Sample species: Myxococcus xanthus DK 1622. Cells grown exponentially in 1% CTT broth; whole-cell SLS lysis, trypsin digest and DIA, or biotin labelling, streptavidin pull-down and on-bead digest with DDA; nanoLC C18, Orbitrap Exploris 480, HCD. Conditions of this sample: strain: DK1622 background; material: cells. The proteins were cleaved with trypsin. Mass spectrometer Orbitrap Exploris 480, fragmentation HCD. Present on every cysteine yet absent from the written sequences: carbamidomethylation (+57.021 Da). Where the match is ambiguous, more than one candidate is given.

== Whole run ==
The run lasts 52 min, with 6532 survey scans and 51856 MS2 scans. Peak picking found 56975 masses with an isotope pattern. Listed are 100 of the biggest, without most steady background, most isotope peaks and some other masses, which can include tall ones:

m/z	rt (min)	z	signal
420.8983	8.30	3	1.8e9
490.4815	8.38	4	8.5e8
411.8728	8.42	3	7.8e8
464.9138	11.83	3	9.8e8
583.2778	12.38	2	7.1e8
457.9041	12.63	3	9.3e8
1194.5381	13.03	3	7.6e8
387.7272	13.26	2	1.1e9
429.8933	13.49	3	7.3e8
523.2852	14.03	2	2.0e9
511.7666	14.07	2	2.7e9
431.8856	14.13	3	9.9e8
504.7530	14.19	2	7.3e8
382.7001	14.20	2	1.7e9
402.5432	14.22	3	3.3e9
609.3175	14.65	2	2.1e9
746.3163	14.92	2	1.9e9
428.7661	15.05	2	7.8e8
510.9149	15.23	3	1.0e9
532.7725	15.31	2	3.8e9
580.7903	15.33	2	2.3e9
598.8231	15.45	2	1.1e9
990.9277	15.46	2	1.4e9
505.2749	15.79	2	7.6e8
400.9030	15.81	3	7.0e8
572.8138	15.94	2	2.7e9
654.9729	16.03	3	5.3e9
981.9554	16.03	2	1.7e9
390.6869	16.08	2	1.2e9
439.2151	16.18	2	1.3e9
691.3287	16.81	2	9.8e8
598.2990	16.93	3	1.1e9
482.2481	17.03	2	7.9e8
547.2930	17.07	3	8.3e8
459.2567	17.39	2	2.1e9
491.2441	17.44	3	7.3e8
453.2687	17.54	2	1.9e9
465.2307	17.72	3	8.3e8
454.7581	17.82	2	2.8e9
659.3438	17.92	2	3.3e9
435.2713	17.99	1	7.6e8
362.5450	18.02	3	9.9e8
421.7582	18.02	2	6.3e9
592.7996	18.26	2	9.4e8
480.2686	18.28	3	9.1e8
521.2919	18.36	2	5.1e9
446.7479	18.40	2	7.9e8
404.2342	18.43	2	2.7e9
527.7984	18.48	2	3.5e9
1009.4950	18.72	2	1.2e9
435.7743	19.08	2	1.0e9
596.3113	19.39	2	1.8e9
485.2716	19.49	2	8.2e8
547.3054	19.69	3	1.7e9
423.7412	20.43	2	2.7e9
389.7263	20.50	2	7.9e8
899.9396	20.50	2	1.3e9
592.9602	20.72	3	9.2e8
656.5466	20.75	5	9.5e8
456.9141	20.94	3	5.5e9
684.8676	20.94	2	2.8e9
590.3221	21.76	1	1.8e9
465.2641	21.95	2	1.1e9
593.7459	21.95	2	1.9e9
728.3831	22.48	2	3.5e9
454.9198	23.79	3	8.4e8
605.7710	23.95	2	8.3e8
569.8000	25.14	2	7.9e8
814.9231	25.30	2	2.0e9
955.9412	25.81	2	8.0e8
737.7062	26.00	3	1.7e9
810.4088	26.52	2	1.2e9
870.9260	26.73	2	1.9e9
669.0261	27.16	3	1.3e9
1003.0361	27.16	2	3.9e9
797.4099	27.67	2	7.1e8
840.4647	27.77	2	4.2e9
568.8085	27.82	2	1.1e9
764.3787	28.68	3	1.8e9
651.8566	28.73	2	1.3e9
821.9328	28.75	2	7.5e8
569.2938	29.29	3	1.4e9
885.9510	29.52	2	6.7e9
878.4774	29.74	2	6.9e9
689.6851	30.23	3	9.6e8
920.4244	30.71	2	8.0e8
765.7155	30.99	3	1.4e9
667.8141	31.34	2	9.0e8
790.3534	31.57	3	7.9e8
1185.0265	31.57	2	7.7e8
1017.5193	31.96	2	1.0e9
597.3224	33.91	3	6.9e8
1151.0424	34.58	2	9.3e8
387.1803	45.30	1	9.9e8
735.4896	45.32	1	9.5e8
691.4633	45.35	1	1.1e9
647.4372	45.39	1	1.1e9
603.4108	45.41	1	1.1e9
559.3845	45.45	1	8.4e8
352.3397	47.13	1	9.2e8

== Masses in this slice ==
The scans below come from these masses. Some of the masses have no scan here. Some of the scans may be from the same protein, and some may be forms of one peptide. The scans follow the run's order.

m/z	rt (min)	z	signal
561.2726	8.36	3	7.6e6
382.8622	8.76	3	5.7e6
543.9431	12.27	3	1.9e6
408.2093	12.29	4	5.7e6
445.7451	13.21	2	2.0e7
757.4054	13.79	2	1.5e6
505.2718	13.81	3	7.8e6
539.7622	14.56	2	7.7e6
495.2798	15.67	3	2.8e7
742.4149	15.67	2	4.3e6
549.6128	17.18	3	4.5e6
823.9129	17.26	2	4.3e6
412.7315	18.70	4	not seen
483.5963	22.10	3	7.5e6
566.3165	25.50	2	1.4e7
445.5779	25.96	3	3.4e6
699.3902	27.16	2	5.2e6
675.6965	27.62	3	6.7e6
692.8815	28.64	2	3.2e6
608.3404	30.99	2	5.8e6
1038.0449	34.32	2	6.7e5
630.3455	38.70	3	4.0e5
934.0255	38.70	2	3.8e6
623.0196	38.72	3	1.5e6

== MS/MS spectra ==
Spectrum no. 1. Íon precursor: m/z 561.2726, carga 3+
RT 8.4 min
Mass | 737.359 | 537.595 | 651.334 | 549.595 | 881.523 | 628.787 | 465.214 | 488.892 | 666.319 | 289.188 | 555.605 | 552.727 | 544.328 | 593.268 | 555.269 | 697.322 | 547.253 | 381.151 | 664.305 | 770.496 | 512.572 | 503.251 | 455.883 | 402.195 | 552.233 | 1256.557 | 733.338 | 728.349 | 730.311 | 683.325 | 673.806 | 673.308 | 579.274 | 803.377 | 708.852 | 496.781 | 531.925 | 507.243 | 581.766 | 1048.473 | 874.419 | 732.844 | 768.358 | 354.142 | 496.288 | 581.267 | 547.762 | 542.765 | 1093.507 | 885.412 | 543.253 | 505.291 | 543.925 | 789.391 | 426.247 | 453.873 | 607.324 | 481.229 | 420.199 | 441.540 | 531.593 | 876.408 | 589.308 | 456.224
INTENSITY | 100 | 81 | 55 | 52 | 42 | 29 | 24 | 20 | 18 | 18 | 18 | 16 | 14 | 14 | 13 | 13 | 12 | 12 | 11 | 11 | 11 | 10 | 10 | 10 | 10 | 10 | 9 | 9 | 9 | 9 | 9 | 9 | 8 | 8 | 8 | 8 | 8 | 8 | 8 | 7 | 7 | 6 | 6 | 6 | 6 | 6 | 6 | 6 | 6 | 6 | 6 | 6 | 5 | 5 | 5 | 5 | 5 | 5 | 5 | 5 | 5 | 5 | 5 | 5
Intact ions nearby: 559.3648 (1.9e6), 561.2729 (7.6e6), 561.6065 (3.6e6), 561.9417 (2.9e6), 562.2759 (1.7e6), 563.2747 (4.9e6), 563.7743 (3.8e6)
Leading candidate: AHGDLRENAEYHAAK - 0.99
Ion assignments:
737.359	y13++
537.595	y14+++
651.334	y11++
628.787	b11++
289.188	y3+
555.605	precursor-NH3+++
555.269	precursor-H2O+++
697.322	b12++
547.253	b10++
381.151	b4+
1256.557	b11+
728.349	y13-H2O++
708.852	y12++
732.844	b13++
768.358	b14++
1093.507	b10+
885.412	y8-H2O+
789.391	y7+
426.247	y4+
876.408	b8-NH3+
589.308	y5+

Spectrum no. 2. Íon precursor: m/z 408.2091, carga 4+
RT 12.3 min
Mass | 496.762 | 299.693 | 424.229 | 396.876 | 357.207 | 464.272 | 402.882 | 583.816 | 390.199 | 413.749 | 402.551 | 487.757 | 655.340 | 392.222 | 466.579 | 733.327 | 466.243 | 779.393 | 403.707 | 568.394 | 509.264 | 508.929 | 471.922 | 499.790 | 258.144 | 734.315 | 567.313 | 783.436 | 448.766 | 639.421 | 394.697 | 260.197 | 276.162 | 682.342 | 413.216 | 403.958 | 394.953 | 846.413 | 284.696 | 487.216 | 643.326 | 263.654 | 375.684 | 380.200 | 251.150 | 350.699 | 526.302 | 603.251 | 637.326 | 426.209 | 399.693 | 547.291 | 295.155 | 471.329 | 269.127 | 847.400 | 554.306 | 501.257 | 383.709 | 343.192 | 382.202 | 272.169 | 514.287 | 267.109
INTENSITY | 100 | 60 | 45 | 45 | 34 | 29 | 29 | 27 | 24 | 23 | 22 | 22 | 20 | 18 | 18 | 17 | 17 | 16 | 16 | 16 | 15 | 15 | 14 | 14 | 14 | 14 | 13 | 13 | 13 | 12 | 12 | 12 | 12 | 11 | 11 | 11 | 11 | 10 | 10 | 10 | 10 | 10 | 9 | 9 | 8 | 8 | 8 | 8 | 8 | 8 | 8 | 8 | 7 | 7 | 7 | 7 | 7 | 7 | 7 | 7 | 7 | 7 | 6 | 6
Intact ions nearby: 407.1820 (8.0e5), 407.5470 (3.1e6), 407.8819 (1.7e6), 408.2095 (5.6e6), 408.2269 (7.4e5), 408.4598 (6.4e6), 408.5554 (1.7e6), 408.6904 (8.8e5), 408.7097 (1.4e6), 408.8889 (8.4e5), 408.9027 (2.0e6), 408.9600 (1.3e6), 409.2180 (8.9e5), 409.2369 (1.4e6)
Leading candidate: SEKEEMIKELHEK - 0.99
Ion assignments:
655.340	y5+
392.222	y6++
403.707	precursor-H2O++++
509.264	y4-NH3+
471.922	y11+++
258.144	y2-H2O+
734.315	b6+
783.436	y6+
448.766	y7++
413.216	y3+
403.958	precursor-NH3++++
643.326	y10++
263.654	y4++
526.302	y4+
603.251	b5+
637.326	y5-H2O+
847.400	b7+
383.709	y6-NH3++
343.192	y8+++
514.287	y8++

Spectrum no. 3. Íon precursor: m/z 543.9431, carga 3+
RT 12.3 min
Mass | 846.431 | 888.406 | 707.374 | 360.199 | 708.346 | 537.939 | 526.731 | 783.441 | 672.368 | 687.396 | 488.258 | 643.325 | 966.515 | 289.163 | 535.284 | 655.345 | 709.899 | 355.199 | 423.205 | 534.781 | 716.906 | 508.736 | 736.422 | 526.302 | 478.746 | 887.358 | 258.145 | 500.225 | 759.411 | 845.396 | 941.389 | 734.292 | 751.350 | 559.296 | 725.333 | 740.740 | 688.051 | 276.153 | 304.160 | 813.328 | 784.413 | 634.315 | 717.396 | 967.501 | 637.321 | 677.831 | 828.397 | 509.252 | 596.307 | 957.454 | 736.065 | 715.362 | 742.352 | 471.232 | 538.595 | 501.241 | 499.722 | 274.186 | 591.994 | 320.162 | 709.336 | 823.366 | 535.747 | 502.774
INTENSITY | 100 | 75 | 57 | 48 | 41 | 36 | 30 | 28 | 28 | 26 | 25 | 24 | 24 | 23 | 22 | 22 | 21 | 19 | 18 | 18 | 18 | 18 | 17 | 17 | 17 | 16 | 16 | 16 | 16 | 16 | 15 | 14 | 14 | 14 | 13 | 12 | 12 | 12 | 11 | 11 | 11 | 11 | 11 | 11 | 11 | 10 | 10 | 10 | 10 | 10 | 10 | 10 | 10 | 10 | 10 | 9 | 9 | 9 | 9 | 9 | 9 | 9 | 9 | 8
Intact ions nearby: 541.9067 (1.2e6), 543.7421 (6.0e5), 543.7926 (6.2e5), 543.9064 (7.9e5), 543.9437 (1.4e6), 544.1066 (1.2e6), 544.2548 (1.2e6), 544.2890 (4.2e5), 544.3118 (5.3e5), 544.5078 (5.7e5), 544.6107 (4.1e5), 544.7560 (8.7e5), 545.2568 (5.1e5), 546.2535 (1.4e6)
Same neutral mass as scan 2, in a different charge state and at about the same time. Recurring here: scan 2's y4+, y5+, y6+ and y10++.
Leading candidate: SEKEEMIKELHEK - 0.99
Ion assignments:
707.374	y11++
537.939	precursor-H2O+++
783.441	y6+
643.325	y10++
655.345	y5+
526.302	y4+
258.145	y2-H2O+
734.292	b6+
276.153	y2+
634.315	y10-H2O++
637.321	y5-H2O+
677.831	b11++
957.454	b8-H2O+
742.352	b12++

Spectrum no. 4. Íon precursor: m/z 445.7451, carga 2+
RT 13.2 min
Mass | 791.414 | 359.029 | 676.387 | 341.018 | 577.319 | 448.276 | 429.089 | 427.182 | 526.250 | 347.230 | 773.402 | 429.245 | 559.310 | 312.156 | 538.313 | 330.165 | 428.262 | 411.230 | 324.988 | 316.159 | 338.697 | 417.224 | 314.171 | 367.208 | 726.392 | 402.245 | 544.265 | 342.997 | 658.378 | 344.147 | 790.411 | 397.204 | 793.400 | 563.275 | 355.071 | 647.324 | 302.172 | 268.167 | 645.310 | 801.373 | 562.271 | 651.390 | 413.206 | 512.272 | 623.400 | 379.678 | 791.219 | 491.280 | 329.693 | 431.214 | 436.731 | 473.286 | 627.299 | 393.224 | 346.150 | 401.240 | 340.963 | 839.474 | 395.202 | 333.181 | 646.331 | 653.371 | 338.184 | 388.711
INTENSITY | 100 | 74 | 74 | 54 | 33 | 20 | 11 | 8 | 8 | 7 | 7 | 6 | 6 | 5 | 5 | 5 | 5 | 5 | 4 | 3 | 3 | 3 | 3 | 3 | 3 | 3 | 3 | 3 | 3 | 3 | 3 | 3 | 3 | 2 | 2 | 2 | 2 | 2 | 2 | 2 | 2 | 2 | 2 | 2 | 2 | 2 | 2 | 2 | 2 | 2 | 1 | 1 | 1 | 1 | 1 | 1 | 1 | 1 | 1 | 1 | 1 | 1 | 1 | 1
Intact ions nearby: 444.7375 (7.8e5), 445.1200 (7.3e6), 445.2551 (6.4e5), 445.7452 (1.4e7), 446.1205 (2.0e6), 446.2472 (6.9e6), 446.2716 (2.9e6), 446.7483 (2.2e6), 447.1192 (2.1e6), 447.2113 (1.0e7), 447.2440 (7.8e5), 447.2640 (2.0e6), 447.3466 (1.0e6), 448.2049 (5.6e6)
Leading candidate: VDVETVTK - 0.99
Ion assignments:
791.414	y7+
676.387	y6+
577.319	y5+
448.276	y4+
526.250	b5-H2O+
347.230	y3+
773.402	y7-H2O+
559.310	y5-H2O+
312.156	internal VET-H2O
330.165	internal VET
338.697	y6++
314.171	b3+
544.265	b5+
658.378	y6-H2O+
344.147	internal DVE
302.172	internal TVT
329.693	y6-H2O++
431.214	internal ETVT

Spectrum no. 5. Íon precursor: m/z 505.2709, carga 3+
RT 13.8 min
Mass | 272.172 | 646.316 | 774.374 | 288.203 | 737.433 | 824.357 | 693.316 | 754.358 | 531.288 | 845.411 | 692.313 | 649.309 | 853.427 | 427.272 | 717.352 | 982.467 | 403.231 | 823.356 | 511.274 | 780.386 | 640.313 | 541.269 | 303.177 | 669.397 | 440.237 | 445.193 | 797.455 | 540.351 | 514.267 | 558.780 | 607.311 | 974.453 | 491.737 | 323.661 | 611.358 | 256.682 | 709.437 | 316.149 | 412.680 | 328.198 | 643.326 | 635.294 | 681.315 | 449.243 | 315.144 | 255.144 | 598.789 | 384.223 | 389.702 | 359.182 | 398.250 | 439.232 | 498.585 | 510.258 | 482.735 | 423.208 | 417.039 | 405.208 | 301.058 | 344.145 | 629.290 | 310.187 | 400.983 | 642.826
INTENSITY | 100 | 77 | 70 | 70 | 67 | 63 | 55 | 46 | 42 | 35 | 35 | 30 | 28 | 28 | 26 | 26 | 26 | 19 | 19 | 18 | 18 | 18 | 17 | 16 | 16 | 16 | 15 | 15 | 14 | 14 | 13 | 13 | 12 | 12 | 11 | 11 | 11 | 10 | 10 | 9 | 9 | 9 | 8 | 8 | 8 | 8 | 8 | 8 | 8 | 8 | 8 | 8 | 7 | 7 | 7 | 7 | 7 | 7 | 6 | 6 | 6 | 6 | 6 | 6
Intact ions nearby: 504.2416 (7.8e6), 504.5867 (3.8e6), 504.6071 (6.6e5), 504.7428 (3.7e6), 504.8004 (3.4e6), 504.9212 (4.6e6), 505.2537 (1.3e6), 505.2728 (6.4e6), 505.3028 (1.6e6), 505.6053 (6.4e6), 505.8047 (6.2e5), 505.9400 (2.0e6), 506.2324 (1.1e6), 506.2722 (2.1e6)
Leading candidate: AKQVIEAGADQDLR - 0.99
Ion assignments:
646.316	y5+
774.374	y7+
288.203	y2+
531.288	y4+
845.411	y8+
717.352	y6+
403.231	y3+
669.397	b6+
797.455	b8+
540.351	b5+
514.267	y4-NH3+
974.453	y9+
323.661	y5++
328.198	b3+
359.182	y6++
423.208	y8++
629.290	y5-NH3+
310.187	b3-H2O+
Looks chimeric with: TLTDVEVNEAHQR [z=3] - y2+ 303.177, y3+ 440.237, y4+ 511.274, y5+ 640.313, y6+ 754.358, y7+ 853.427, y8+ 982.467

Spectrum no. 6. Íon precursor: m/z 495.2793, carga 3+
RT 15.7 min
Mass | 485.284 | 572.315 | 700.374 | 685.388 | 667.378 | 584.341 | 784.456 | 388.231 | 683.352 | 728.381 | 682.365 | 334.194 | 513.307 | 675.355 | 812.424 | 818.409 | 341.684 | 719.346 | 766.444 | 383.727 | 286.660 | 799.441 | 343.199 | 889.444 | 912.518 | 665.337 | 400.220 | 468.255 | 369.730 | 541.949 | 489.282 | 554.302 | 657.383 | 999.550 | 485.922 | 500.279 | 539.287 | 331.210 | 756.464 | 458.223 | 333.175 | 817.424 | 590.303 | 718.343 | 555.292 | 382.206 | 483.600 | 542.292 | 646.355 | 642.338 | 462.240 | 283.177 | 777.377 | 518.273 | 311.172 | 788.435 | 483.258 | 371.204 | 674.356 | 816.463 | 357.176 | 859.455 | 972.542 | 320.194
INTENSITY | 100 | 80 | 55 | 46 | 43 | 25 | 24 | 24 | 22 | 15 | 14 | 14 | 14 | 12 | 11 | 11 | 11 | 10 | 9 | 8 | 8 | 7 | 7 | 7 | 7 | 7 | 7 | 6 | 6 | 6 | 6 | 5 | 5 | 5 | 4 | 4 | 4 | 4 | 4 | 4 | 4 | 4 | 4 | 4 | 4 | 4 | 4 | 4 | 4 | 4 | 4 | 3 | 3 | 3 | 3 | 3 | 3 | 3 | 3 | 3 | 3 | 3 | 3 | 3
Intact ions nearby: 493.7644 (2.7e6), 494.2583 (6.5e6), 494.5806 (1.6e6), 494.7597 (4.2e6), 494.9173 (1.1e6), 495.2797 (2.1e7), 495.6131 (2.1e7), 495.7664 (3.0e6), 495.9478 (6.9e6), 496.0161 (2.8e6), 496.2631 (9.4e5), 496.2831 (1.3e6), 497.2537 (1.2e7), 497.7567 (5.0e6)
Leading candidate: KVGDIATVQSPGGVR - 0.99
Ion assignments:
485.284	y5+
572.315	y6+
700.374	y7+
685.388	b7+
667.378	b7-H2O+
584.341	b6+
784.456	b8+
388.231	y4+
683.352	y7-NH3+
682.365	y7-H2O+
334.194	b7-H2O++
513.307	b5+
341.684	y7-H2O++
766.444	b8-H2O+
383.727	b8-H2O++
286.660	y6++
799.441	y8+
343.199	b7++
912.518	b9+
400.220	b4+
468.255	y5-NH3+
489.282	precursor-H2O+++
554.302	y6-H2O+
999.550	b10+
500.279	b10++
331.210	y3+
756.464	a8+
555.292	y6-NH3+
382.206	b4-H2O+
646.355	b14-H2O++
311.172	internal PGGV
371.204	y4-NH3+
357.176	internal GDIA

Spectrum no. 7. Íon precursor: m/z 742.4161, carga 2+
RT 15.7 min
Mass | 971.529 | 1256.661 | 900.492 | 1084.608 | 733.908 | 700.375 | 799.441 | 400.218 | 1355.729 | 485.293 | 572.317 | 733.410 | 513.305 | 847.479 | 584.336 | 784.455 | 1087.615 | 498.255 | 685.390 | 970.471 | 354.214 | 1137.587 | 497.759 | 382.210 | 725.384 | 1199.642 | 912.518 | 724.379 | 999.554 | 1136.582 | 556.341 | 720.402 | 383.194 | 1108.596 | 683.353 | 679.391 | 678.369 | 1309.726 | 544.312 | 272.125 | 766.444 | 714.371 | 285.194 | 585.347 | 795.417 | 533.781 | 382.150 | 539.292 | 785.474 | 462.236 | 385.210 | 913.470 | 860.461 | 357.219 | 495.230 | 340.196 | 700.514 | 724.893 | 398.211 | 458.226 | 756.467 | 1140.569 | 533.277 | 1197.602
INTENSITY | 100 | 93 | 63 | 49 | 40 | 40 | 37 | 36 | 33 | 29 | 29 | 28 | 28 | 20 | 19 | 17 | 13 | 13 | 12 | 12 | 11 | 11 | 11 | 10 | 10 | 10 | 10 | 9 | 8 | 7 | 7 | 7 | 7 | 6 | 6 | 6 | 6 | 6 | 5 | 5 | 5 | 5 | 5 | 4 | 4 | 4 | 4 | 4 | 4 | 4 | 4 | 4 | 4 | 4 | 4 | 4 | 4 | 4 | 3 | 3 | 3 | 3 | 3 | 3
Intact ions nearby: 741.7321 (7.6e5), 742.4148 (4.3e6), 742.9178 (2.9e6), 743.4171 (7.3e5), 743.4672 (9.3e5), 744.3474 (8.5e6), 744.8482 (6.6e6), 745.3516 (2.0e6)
The same neutral mass as scan 6, at another charge and at about the same time. Recurring here: scan 6's b6+, b7+, b8+, b9+, b10+, y6+, y7+ and y8+.
Leading candidate: KVGDIATVQSPGGVR - 0.99
Ion assignments:
971.529	y10+
1256.661	y13+
900.492	y9+
1084.608	y11+
733.908	precursor-NH3++
700.375	y7+
799.441	y8+
400.218	b4+
1355.729	y14+
572.317	y6+
733.410	precursor-H2O++
513.305	b5+
584.336	b6+
784.455	b8+
685.390	b7+
382.210	b4-H2O+
1199.642	y12+
912.518	b9+
999.554	b10+
383.194	b4-NH3+
683.353	y7-NH3+
678.369	y14++
1309.726	b14+
272.125	internal VGD
766.444	b8-H2O+
285.194	b3+
385.210	internal VGDI
756.467	a8+

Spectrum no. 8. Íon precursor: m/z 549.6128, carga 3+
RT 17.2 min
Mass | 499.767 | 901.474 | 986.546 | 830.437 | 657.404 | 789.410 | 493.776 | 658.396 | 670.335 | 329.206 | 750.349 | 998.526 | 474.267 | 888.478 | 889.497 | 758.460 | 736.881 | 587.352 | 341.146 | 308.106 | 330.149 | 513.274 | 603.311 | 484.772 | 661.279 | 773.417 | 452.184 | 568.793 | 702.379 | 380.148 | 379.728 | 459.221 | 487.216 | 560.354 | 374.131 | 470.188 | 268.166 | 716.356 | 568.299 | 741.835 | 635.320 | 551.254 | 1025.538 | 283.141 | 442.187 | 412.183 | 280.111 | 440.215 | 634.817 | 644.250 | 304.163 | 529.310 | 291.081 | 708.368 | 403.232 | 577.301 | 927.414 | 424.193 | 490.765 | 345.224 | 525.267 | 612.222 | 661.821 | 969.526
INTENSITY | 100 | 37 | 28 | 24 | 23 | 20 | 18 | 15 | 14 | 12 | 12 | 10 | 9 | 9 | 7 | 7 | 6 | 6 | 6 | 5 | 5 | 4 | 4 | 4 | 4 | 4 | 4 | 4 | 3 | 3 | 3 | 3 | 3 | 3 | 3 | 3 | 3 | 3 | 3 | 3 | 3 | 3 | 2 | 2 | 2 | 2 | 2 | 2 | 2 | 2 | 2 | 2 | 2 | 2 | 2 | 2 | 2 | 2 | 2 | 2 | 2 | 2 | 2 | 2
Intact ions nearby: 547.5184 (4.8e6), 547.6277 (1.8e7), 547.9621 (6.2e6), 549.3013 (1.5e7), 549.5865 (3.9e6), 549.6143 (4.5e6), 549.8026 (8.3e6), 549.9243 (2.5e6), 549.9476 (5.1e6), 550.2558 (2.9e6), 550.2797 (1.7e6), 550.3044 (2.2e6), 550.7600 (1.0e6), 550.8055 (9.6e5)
Leading candidate: SSGSDNIPMTPSGLRK - 0.90
Ion assignments:
986.546	y9+
657.404	y6+
493.776	y9++
329.206	y6++
889.497	y8+
758.460	y7+
736.881	y14++
330.149	internal PMT
484.772	y9-H2O++
661.279	b7+
379.728	y7++
560.354	y5+
374.131	internal GSDN
644.250	b7-NH3+
708.368	y13++
969.526	y9-NH3+
Looks chimeric with: VPAGDALAVER [z=2] - b3+ 268.166, y2+ 304.163, y3+ 403.232, b5+ 440.215, y4+ 474.267, y5+ 587.352, y7+ 773.417, y8+ 830.437, y9+ 901.474, y10+ 998.526

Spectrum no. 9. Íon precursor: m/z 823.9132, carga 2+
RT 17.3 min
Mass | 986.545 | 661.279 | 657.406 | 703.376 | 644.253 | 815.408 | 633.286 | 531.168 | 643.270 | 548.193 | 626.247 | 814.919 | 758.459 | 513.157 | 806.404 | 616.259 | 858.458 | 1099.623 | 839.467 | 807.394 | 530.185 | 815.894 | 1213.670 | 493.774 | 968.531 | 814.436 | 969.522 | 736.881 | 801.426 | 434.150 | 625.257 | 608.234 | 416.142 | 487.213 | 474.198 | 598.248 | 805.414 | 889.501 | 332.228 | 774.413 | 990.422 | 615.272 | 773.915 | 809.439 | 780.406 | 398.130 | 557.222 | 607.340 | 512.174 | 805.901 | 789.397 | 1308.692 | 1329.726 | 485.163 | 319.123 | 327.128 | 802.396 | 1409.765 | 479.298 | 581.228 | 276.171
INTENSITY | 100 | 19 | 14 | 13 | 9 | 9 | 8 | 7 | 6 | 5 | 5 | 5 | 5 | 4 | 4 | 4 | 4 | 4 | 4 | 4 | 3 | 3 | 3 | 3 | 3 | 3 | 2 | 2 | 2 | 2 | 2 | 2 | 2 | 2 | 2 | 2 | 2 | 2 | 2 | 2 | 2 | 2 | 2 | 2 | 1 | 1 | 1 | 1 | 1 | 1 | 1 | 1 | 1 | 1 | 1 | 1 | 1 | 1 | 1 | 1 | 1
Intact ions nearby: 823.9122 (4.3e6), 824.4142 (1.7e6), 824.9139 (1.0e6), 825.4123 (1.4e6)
The same neutral mass as scan 8, in a different charge state and at about the same time. Shared peaks include scan 8's b7+, y6+, y7+, y8+, y9+, y9++ and y14++.
Leading candidate: SSGSDNIPMTPSGLRK - 0.99
Ion assignments:
986.545	y9+
661.279	b7+
657.406	y6+
644.253	b7-NH3+
815.408	precursor-NH3++
633.286	a7+
531.168	b6-NH3+
643.270	b7-H2O+
548.193	b6+
814.919	precursor-H2O++
758.459	y7+
1099.623	y10+
530.185	b6-H2O+
1213.670	y11+
493.774	y9++
968.531	y9-H2O+
969.522	y9-NH3+
736.881	y14++
434.150	b5+
416.142	b5-H2O+
889.501	y8+
990.422	b10+
780.406	y15++
607.340	y11++
319.123	b4+

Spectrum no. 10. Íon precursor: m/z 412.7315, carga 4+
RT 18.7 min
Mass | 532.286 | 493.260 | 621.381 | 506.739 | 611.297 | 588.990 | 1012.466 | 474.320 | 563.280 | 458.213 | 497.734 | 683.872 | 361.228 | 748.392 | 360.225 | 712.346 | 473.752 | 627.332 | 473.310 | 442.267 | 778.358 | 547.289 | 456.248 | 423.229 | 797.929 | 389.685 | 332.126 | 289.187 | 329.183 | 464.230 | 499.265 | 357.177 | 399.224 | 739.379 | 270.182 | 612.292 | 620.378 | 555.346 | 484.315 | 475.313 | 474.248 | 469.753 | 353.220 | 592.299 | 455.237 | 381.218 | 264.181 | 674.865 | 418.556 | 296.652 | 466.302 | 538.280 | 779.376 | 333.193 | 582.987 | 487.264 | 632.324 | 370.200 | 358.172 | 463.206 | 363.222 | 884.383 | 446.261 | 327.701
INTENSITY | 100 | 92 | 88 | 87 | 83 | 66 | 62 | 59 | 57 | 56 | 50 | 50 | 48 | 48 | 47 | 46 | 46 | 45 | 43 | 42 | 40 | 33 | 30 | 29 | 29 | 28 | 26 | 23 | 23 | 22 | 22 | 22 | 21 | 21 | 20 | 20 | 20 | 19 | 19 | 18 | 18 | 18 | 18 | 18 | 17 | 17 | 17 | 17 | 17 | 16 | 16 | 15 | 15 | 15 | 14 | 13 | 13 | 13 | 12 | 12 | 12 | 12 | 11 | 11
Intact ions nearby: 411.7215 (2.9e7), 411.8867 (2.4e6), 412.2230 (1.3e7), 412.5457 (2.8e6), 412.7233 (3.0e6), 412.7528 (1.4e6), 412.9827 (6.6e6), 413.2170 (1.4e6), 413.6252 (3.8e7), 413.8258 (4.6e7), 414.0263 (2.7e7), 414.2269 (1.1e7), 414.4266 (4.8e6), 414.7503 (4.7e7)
Leading candidate: AKELIFTGDRIDAAK - 0.90
Ion assignments:
473.752	y9++
442.267	b4+
547.289	y10++
423.229	y8++
289.187	y3+
329.183	b3+
555.346	b5+
538.280	y10-H2O++
Looks chimeric with: IGEGLVELKLPHGEHGGHGK [z=5] - b4+ 357.177, y5+ 455.237, y6+ 592.299, y8+ 778.358

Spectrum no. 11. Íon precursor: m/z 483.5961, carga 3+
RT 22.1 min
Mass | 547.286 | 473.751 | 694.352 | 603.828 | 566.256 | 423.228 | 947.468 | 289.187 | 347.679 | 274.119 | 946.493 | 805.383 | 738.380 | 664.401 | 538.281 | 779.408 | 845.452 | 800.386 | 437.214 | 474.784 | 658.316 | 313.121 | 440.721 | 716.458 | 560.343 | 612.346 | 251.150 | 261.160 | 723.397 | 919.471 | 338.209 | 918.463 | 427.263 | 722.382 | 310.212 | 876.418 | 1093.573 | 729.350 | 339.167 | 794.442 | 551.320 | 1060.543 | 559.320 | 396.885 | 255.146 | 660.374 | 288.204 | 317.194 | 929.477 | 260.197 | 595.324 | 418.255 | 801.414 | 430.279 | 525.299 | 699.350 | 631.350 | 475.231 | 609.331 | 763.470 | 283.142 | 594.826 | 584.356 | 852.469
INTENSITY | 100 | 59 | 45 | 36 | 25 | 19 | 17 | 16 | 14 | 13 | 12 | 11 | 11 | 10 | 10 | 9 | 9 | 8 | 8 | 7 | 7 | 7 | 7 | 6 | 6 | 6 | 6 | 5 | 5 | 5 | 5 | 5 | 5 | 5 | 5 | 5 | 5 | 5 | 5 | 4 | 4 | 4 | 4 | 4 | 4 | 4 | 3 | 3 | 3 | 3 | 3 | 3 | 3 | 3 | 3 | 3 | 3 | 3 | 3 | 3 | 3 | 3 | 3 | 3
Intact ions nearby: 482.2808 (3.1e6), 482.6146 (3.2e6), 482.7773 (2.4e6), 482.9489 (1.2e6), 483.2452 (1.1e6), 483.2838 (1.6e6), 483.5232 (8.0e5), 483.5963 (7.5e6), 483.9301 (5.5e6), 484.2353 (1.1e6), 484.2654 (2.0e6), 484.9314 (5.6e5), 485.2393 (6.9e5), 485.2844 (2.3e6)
Relative to scan 10, this peptide measures about 199.13 Da lighter. Recurring here: that scan's y3+, y8++, y9++ and y10++.
Leading candidate: ELIFTGDRIDAAK - 0.99
Ion assignments:
547.286	y10++
473.751	y9++
603.828	y11++
423.228	y8++
289.187	y3+
946.493	y9+
538.281	y10-H2O++
845.452	y8+
261.160	internal IF
338.209	b3-H2O+
1093.573	y10+
660.374	y12++
929.477	y9-NH3+
595.324	y11-H2O++ isotope
594.826	y11-H2O++

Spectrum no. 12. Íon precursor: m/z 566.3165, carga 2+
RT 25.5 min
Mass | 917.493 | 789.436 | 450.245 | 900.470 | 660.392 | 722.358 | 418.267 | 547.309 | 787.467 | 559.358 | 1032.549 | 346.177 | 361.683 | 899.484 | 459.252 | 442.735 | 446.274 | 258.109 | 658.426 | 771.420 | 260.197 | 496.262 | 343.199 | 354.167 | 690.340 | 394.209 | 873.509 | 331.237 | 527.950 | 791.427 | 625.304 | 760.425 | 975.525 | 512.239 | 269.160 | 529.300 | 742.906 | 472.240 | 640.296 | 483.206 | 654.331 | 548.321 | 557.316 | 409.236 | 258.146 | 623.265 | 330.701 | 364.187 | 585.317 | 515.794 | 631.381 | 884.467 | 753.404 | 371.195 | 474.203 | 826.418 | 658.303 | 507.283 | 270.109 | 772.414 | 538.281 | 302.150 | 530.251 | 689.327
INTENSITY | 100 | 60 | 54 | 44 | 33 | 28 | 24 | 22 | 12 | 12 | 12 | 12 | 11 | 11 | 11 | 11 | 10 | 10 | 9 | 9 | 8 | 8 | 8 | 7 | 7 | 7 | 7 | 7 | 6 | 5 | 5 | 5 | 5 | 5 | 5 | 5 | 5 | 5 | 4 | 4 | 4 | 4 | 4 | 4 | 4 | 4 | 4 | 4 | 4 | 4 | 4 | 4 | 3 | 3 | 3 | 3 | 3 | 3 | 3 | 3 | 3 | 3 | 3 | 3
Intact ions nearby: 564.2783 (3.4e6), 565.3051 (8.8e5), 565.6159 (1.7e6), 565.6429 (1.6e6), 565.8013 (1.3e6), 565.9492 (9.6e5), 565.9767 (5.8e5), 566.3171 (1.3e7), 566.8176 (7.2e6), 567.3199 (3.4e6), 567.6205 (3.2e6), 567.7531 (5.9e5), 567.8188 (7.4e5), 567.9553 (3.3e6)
Leading candidate: TLQELESALK - 0.99
Ion assignments:
917.493	y8+
789.436	y7+
450.245	y8-H2O++
900.470	y8-NH3+
660.392	y6+
418.267	y4+
547.309	y5+
899.484	y8-H2O+
459.252	y8++
258.109	internal QE
771.420	y7-H2O+
260.197	y2+
343.199	b3+
331.237	y3+
529.300	y5-H2O+
472.240	b4+
557.316	precursor-H2O++
330.701	y6++
515.794	y9++
371.195	internal LQE
507.283	y9-NH3++
772.414	y7-NH3+
Looks chimeric with: QALLMDPGFPESPHR [z=3] - y4+ 496.262, y5+ 625.304, y6+ 722.358, b8+ 826.418

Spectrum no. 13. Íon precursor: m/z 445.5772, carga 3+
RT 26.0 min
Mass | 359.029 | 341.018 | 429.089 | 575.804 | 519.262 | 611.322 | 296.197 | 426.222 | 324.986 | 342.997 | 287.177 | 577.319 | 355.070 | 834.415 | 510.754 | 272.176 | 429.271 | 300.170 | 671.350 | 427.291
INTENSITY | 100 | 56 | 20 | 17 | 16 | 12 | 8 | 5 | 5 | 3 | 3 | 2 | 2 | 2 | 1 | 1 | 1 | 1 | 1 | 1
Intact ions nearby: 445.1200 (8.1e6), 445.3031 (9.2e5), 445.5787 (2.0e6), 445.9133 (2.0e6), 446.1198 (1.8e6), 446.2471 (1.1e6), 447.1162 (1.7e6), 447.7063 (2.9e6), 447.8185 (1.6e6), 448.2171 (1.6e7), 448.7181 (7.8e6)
Leading candidate: LAIWYDELRR - 0.99
Ion assignments:
575.804	y8++
519.262	y7++
611.322	y9++
426.222	y6++
287.177	y4++
834.415	y6-NH3+
510.754	y7-NH3++
671.350	y5-NH3+

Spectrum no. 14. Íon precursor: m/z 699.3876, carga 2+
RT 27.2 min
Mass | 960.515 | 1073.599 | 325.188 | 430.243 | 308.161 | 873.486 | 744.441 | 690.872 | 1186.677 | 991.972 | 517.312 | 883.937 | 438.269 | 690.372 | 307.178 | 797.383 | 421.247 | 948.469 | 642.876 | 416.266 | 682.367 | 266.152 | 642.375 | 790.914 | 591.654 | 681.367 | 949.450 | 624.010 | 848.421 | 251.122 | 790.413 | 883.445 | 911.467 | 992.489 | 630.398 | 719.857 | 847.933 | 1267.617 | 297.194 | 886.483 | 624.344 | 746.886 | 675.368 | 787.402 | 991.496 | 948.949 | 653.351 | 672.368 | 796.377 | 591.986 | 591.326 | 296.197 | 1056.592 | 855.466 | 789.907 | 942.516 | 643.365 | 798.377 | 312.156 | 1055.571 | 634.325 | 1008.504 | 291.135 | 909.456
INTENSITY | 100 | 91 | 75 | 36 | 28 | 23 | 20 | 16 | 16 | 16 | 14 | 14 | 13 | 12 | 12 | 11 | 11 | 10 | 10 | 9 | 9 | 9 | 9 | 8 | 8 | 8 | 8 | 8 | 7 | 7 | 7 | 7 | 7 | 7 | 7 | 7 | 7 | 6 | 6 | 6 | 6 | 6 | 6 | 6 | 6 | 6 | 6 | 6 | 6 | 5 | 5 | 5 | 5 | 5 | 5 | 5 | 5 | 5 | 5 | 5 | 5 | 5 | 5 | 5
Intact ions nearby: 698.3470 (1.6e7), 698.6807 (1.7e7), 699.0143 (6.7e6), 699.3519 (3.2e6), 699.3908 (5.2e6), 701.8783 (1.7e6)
Leading candidate: NPILSENLTGLAR - 0.99
Ion assignments:
960.515	y9+
1073.599	y10+
325.188	b3+
308.161	b3-NH3+
873.486	y8+
744.441	y7+
690.872	precursor-NH3++
1186.677	y11+
517.312	y5+
438.269	b4+
307.178	b3-H2O+
421.247	b4-NH3+
642.876	y12++ isotope
416.266	y4+
642.375	y12++
630.398	y6+
297.194	a3+
855.466	y8-H2O+
942.516	y9-H2O+

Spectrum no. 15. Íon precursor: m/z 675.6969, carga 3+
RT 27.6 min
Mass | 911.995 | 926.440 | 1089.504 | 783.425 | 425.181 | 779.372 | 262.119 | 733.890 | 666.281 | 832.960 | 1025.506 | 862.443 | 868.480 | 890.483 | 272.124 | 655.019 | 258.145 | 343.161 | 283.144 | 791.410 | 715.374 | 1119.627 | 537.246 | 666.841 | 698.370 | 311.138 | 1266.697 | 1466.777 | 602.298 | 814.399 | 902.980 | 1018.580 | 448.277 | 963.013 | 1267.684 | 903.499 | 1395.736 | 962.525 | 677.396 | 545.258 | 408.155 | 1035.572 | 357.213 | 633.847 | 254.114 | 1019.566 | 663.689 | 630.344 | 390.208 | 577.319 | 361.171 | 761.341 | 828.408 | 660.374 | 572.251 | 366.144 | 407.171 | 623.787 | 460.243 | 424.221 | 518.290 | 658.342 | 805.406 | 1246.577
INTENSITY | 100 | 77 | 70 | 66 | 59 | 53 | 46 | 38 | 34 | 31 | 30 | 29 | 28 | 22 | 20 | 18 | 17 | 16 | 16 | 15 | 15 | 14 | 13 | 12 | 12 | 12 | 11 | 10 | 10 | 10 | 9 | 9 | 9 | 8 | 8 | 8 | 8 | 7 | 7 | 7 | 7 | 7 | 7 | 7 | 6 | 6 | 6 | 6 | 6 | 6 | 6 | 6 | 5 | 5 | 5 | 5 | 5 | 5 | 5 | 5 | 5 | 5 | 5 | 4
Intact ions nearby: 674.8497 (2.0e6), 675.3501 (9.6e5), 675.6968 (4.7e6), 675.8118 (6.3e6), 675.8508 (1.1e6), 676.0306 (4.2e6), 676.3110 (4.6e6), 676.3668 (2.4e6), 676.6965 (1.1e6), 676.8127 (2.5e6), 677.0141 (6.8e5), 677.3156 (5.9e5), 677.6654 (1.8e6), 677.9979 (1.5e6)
Compared with scan 4, the neutral mass is about 1134.59 Da heavier. Recurring here: scan 4's y4+, y5+ and y7+.
Leading candidate: TTSAVVAEFTKVDVETVTK - 0.99
Ion assignments:
911.995	y17++
783.425	y14++
733.890	y13++
832.960	y15++
868.480	y16++
890.483	y8+
272.124	b3-H2O+
258.145	internal SAV
343.161	b4-H2O+
791.410	y7+
1119.627	y10+
666.841	b13-NH3++
698.370	y12++
1266.697	y11+
1466.777	y13+
1018.580	y9+
448.277	y4+
1395.736	y12+
962.525	y18++
357.213	internal SAVV
633.847	y11++
630.344	b7+
577.319	y5+
361.171	b4+
460.243	b5+
Looks chimeric with: NFYFLEM(ox)NTR [z=2] - b2+ 262.119, y3+ 390.208, b3+ 425.181, y4+ 537.246, b4+ 572.251, y6+ 779.372, y7+ 926.440, y8+ 1089.504

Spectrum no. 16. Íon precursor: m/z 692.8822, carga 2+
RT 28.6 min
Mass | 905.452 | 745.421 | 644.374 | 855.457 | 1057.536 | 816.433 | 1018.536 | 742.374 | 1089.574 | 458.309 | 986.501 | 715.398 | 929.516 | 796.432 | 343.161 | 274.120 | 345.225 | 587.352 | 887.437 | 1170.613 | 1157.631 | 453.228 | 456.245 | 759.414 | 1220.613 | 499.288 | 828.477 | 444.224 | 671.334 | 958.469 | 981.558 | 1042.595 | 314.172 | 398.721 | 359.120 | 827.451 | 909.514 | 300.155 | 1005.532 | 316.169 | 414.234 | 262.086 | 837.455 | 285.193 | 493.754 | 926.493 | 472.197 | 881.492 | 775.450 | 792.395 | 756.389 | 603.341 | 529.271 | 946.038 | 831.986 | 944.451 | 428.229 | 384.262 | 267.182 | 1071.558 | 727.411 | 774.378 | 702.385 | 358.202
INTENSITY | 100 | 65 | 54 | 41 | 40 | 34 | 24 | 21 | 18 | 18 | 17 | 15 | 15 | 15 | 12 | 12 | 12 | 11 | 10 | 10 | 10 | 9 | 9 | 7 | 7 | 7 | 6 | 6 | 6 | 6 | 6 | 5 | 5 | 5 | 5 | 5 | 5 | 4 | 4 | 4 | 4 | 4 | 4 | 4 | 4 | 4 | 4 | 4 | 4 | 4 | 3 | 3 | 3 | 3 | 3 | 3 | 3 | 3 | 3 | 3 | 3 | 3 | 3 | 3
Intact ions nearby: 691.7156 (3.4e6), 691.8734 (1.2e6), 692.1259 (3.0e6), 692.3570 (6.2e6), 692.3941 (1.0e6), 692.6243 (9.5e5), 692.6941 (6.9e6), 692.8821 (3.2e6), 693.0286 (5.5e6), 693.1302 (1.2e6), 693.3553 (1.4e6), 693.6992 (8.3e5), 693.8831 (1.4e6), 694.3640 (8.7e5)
Leading candidate: NLDLLGGVVNSQR - 0.99
Ion assignments:
816.433	y8+
742.374	y7-NH3+
929.516	y9+
343.161	b3+
1157.631	y11+
456.245	b4+
759.414	y7+
1042.595	y10+
881.492	b9+
702.385	y6+
Looks chimeric with: GKVVDGDAIMAICTGELVAR [z=3] - b3+ 285.193, y3+ 345.225, b4+ 384.262, y4+ 458.309, b5+ 499.288, y5+ 587.352, y6+ 644.374, b7+ 671.334, y7+ 745.421, b9+ 855.457, y8+ 905.452, b10+ 986.501, y9+ 1018.536, b11+ 1057.536, y10+ 1089.574, b12+ 1170.613, y11+ 1220.613

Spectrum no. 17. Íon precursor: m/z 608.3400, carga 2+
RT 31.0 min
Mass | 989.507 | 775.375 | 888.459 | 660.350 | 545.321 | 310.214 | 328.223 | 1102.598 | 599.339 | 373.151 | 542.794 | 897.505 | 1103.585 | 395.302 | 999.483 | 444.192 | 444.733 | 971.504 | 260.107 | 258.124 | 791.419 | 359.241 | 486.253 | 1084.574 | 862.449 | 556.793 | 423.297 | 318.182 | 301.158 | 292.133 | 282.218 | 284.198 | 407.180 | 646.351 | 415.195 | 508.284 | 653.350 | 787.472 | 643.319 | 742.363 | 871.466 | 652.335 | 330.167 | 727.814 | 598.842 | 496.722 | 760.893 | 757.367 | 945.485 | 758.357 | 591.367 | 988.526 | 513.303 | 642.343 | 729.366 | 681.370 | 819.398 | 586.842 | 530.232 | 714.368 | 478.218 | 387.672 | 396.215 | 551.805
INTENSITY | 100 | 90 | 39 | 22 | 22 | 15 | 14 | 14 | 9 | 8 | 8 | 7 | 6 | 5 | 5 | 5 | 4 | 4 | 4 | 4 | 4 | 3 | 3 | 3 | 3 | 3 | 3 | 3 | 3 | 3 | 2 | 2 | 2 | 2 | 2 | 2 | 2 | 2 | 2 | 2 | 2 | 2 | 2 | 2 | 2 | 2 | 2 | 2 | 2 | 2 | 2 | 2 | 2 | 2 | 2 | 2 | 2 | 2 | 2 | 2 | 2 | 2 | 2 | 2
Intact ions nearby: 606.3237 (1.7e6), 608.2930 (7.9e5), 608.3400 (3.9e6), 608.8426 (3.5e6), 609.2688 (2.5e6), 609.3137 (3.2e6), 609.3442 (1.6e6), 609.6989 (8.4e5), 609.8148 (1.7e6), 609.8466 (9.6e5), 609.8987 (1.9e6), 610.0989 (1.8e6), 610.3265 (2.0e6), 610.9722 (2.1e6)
Leading candidate: ILTLN(deam)DWIAR - 0.99
Ion assignments:
989.507	y8+
775.375	y6+
888.459	y7+
660.350	y5+
545.321	y4+
310.214	b3-H2O+
328.223	b3+
1102.598	y9+
599.339	precursor-H2O++
542.794	y9-H2O++
444.733	y7++
971.504	y8-H2O+
359.241	y3+
486.253	y8-H2O++
1084.574	y9-H2O+
423.297	b4-H2O+
415.195	internal DWI
653.350	b6-H2O+
643.319	y5-NH3+
330.167	internal TLN(deam)
757.367	y6-H2O+
642.343	y5-H2O+
551.805	y9++

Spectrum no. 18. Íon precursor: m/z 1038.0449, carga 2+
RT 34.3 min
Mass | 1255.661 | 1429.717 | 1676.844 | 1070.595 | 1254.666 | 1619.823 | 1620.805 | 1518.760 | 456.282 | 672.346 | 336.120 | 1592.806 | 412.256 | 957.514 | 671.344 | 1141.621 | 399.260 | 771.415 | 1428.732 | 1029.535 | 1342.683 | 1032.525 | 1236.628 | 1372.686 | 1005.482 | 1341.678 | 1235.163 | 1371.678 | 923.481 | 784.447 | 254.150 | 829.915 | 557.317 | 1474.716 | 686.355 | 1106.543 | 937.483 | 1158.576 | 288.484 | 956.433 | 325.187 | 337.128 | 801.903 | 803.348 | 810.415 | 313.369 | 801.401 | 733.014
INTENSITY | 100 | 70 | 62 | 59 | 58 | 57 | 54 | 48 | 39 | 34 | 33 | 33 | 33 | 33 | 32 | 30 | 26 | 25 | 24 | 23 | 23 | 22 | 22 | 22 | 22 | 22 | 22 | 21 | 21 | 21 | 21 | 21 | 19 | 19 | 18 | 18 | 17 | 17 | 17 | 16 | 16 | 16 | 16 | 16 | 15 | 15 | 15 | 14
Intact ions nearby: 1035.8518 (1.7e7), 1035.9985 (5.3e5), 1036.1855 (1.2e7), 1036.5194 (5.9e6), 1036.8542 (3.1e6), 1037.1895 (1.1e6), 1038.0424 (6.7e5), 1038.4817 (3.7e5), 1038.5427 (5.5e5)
Leading candidate: RAAQGTSVSVIADDFTGPVAL - 0.90
Ion assignments:
1676.844	b17+
1070.595	b11+
1619.823	b16+
1518.760	b15+
456.282	y5+
672.346	b7+
957.514	b10+
1141.621	b12+
399.260	y4+
771.415	b8+
1029.535	precursor-NH3++
1372.686	b14+ isotope
1005.482	y10+
1371.678	b14+
254.150	internal GPV
829.915	b17-H2O++
686.355	b14++
325.187	internal GPVA
801.903	b16-NH3++
810.415	b16++
801.401	y8-H2O+

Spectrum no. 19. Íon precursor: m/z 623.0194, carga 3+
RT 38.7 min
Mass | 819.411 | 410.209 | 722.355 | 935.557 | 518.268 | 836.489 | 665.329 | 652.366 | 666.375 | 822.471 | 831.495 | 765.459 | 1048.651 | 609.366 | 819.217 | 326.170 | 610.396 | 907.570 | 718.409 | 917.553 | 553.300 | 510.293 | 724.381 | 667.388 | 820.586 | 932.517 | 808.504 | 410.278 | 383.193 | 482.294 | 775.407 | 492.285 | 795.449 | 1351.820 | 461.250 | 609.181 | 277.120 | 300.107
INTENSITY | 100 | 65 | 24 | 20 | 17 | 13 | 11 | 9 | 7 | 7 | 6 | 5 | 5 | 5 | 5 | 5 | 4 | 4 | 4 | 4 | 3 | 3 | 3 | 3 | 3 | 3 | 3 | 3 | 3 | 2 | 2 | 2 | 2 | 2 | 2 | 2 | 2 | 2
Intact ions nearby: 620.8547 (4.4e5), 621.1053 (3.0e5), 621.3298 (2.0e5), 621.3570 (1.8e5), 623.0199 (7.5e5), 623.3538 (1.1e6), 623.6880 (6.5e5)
Leading candidate: LGLPEVGLGVIPGFGGTQR - 0.99
Ion assignments:
819.411	y8+
410.209	y8++
722.355	y7+
935.557	b10+
518.268	y5+
836.489	b9+
665.329	y6+
666.375	b7+
1048.651	b11+
609.366	b6+
326.170	internal PEV
917.553	b10-H2O+
553.300	internal PEVGLG
510.293	b5+
383.193	internal PEVG
492.285	b5-H2O+
461.250	y4+

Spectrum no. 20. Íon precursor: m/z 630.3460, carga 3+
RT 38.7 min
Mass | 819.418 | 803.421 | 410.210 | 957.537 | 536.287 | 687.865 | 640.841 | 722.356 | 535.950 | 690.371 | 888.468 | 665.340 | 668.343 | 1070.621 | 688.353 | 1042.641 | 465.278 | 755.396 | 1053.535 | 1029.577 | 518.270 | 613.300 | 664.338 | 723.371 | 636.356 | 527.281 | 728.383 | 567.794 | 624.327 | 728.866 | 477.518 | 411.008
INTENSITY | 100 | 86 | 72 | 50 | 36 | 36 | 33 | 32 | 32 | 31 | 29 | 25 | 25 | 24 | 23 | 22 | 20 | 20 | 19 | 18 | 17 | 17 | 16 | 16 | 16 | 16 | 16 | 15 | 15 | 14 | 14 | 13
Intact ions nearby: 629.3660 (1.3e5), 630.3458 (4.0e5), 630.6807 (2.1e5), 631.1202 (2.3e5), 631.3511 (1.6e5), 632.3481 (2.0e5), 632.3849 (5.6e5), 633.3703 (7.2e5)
Leading candidate: not identified

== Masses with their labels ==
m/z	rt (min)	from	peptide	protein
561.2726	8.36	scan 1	AHGDLRENAEYHAAK	greA
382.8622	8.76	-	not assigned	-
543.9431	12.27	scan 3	SEKEEMIKELHEK	rplJ
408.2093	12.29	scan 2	SEKEEMIKELHEK	rplJ
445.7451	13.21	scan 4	VDVETVTK	rplJ
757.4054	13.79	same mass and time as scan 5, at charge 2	AKQVIEAGADQDLR	crt
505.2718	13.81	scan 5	AKQVIEAGADQDLR	crt
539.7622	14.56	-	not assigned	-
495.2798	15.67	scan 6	KVGDIATVQSPGGVR	greA
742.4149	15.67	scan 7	KVGDIATVQSPGGVR	greA
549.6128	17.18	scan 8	SSGSDNIPMTPSGLRK	greA
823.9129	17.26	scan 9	SSGSDNIPMTPSGLRK	greA
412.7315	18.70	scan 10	AKELIFTGDRIDAAK	crt
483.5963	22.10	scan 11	ELIFTGDRIDAAK	crt
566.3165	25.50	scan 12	TLQELESALK	crt
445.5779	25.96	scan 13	LAIWYDELRR	purB
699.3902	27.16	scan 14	NPILSENLTGLAR	purB
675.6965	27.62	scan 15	TTSAVVAEFTKVDVETVTK	rplJ
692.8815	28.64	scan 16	NLDLLGGVVNSQR	purB
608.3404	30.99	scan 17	ILTLN(deam)DWIAR	greA
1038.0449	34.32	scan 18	RAAQGTSVSVIADDFTGPVAL	rplJ
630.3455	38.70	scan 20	not assigned	-
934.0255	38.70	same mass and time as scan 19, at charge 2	LGLPEVGLGVIPGFGGTQR	crt
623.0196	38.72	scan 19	LGLPEVGLGVIPGFGGTQR	crt

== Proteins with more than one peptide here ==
- Scans 1, 6, 7, 8, 9 and 17: 4 peptides of Transcription elongation factor GreA (greA, Q1D6X1). These scans cover residues 2-17, 42-56, 66-75 and 137-151 of its 172 residues.
- Scans 2, 3, 4, 15 and 18: 4 peptides of Large ribosomal subunit protein uL10 (rplJ, Q1D7U5). These scans cover residues 4-16, 20-38 and 60-80 of its 173 residues.
- Scans 5, 10, 11, 12 and 19: 5 peptides of 3-hydroxybutyryl-CoA dehydratase (crt, Q1D5U2). These scans cover residues 32-41, 128-146, 156-170 and 208-221 of its 258 residues.
- Scans 13, 14 and 16: 3 peptides of Adenylosuccinate lyase (purB, Q1DAL5). These scans cover residues 158-167, 274-286 and 348-360 of its 437 residues.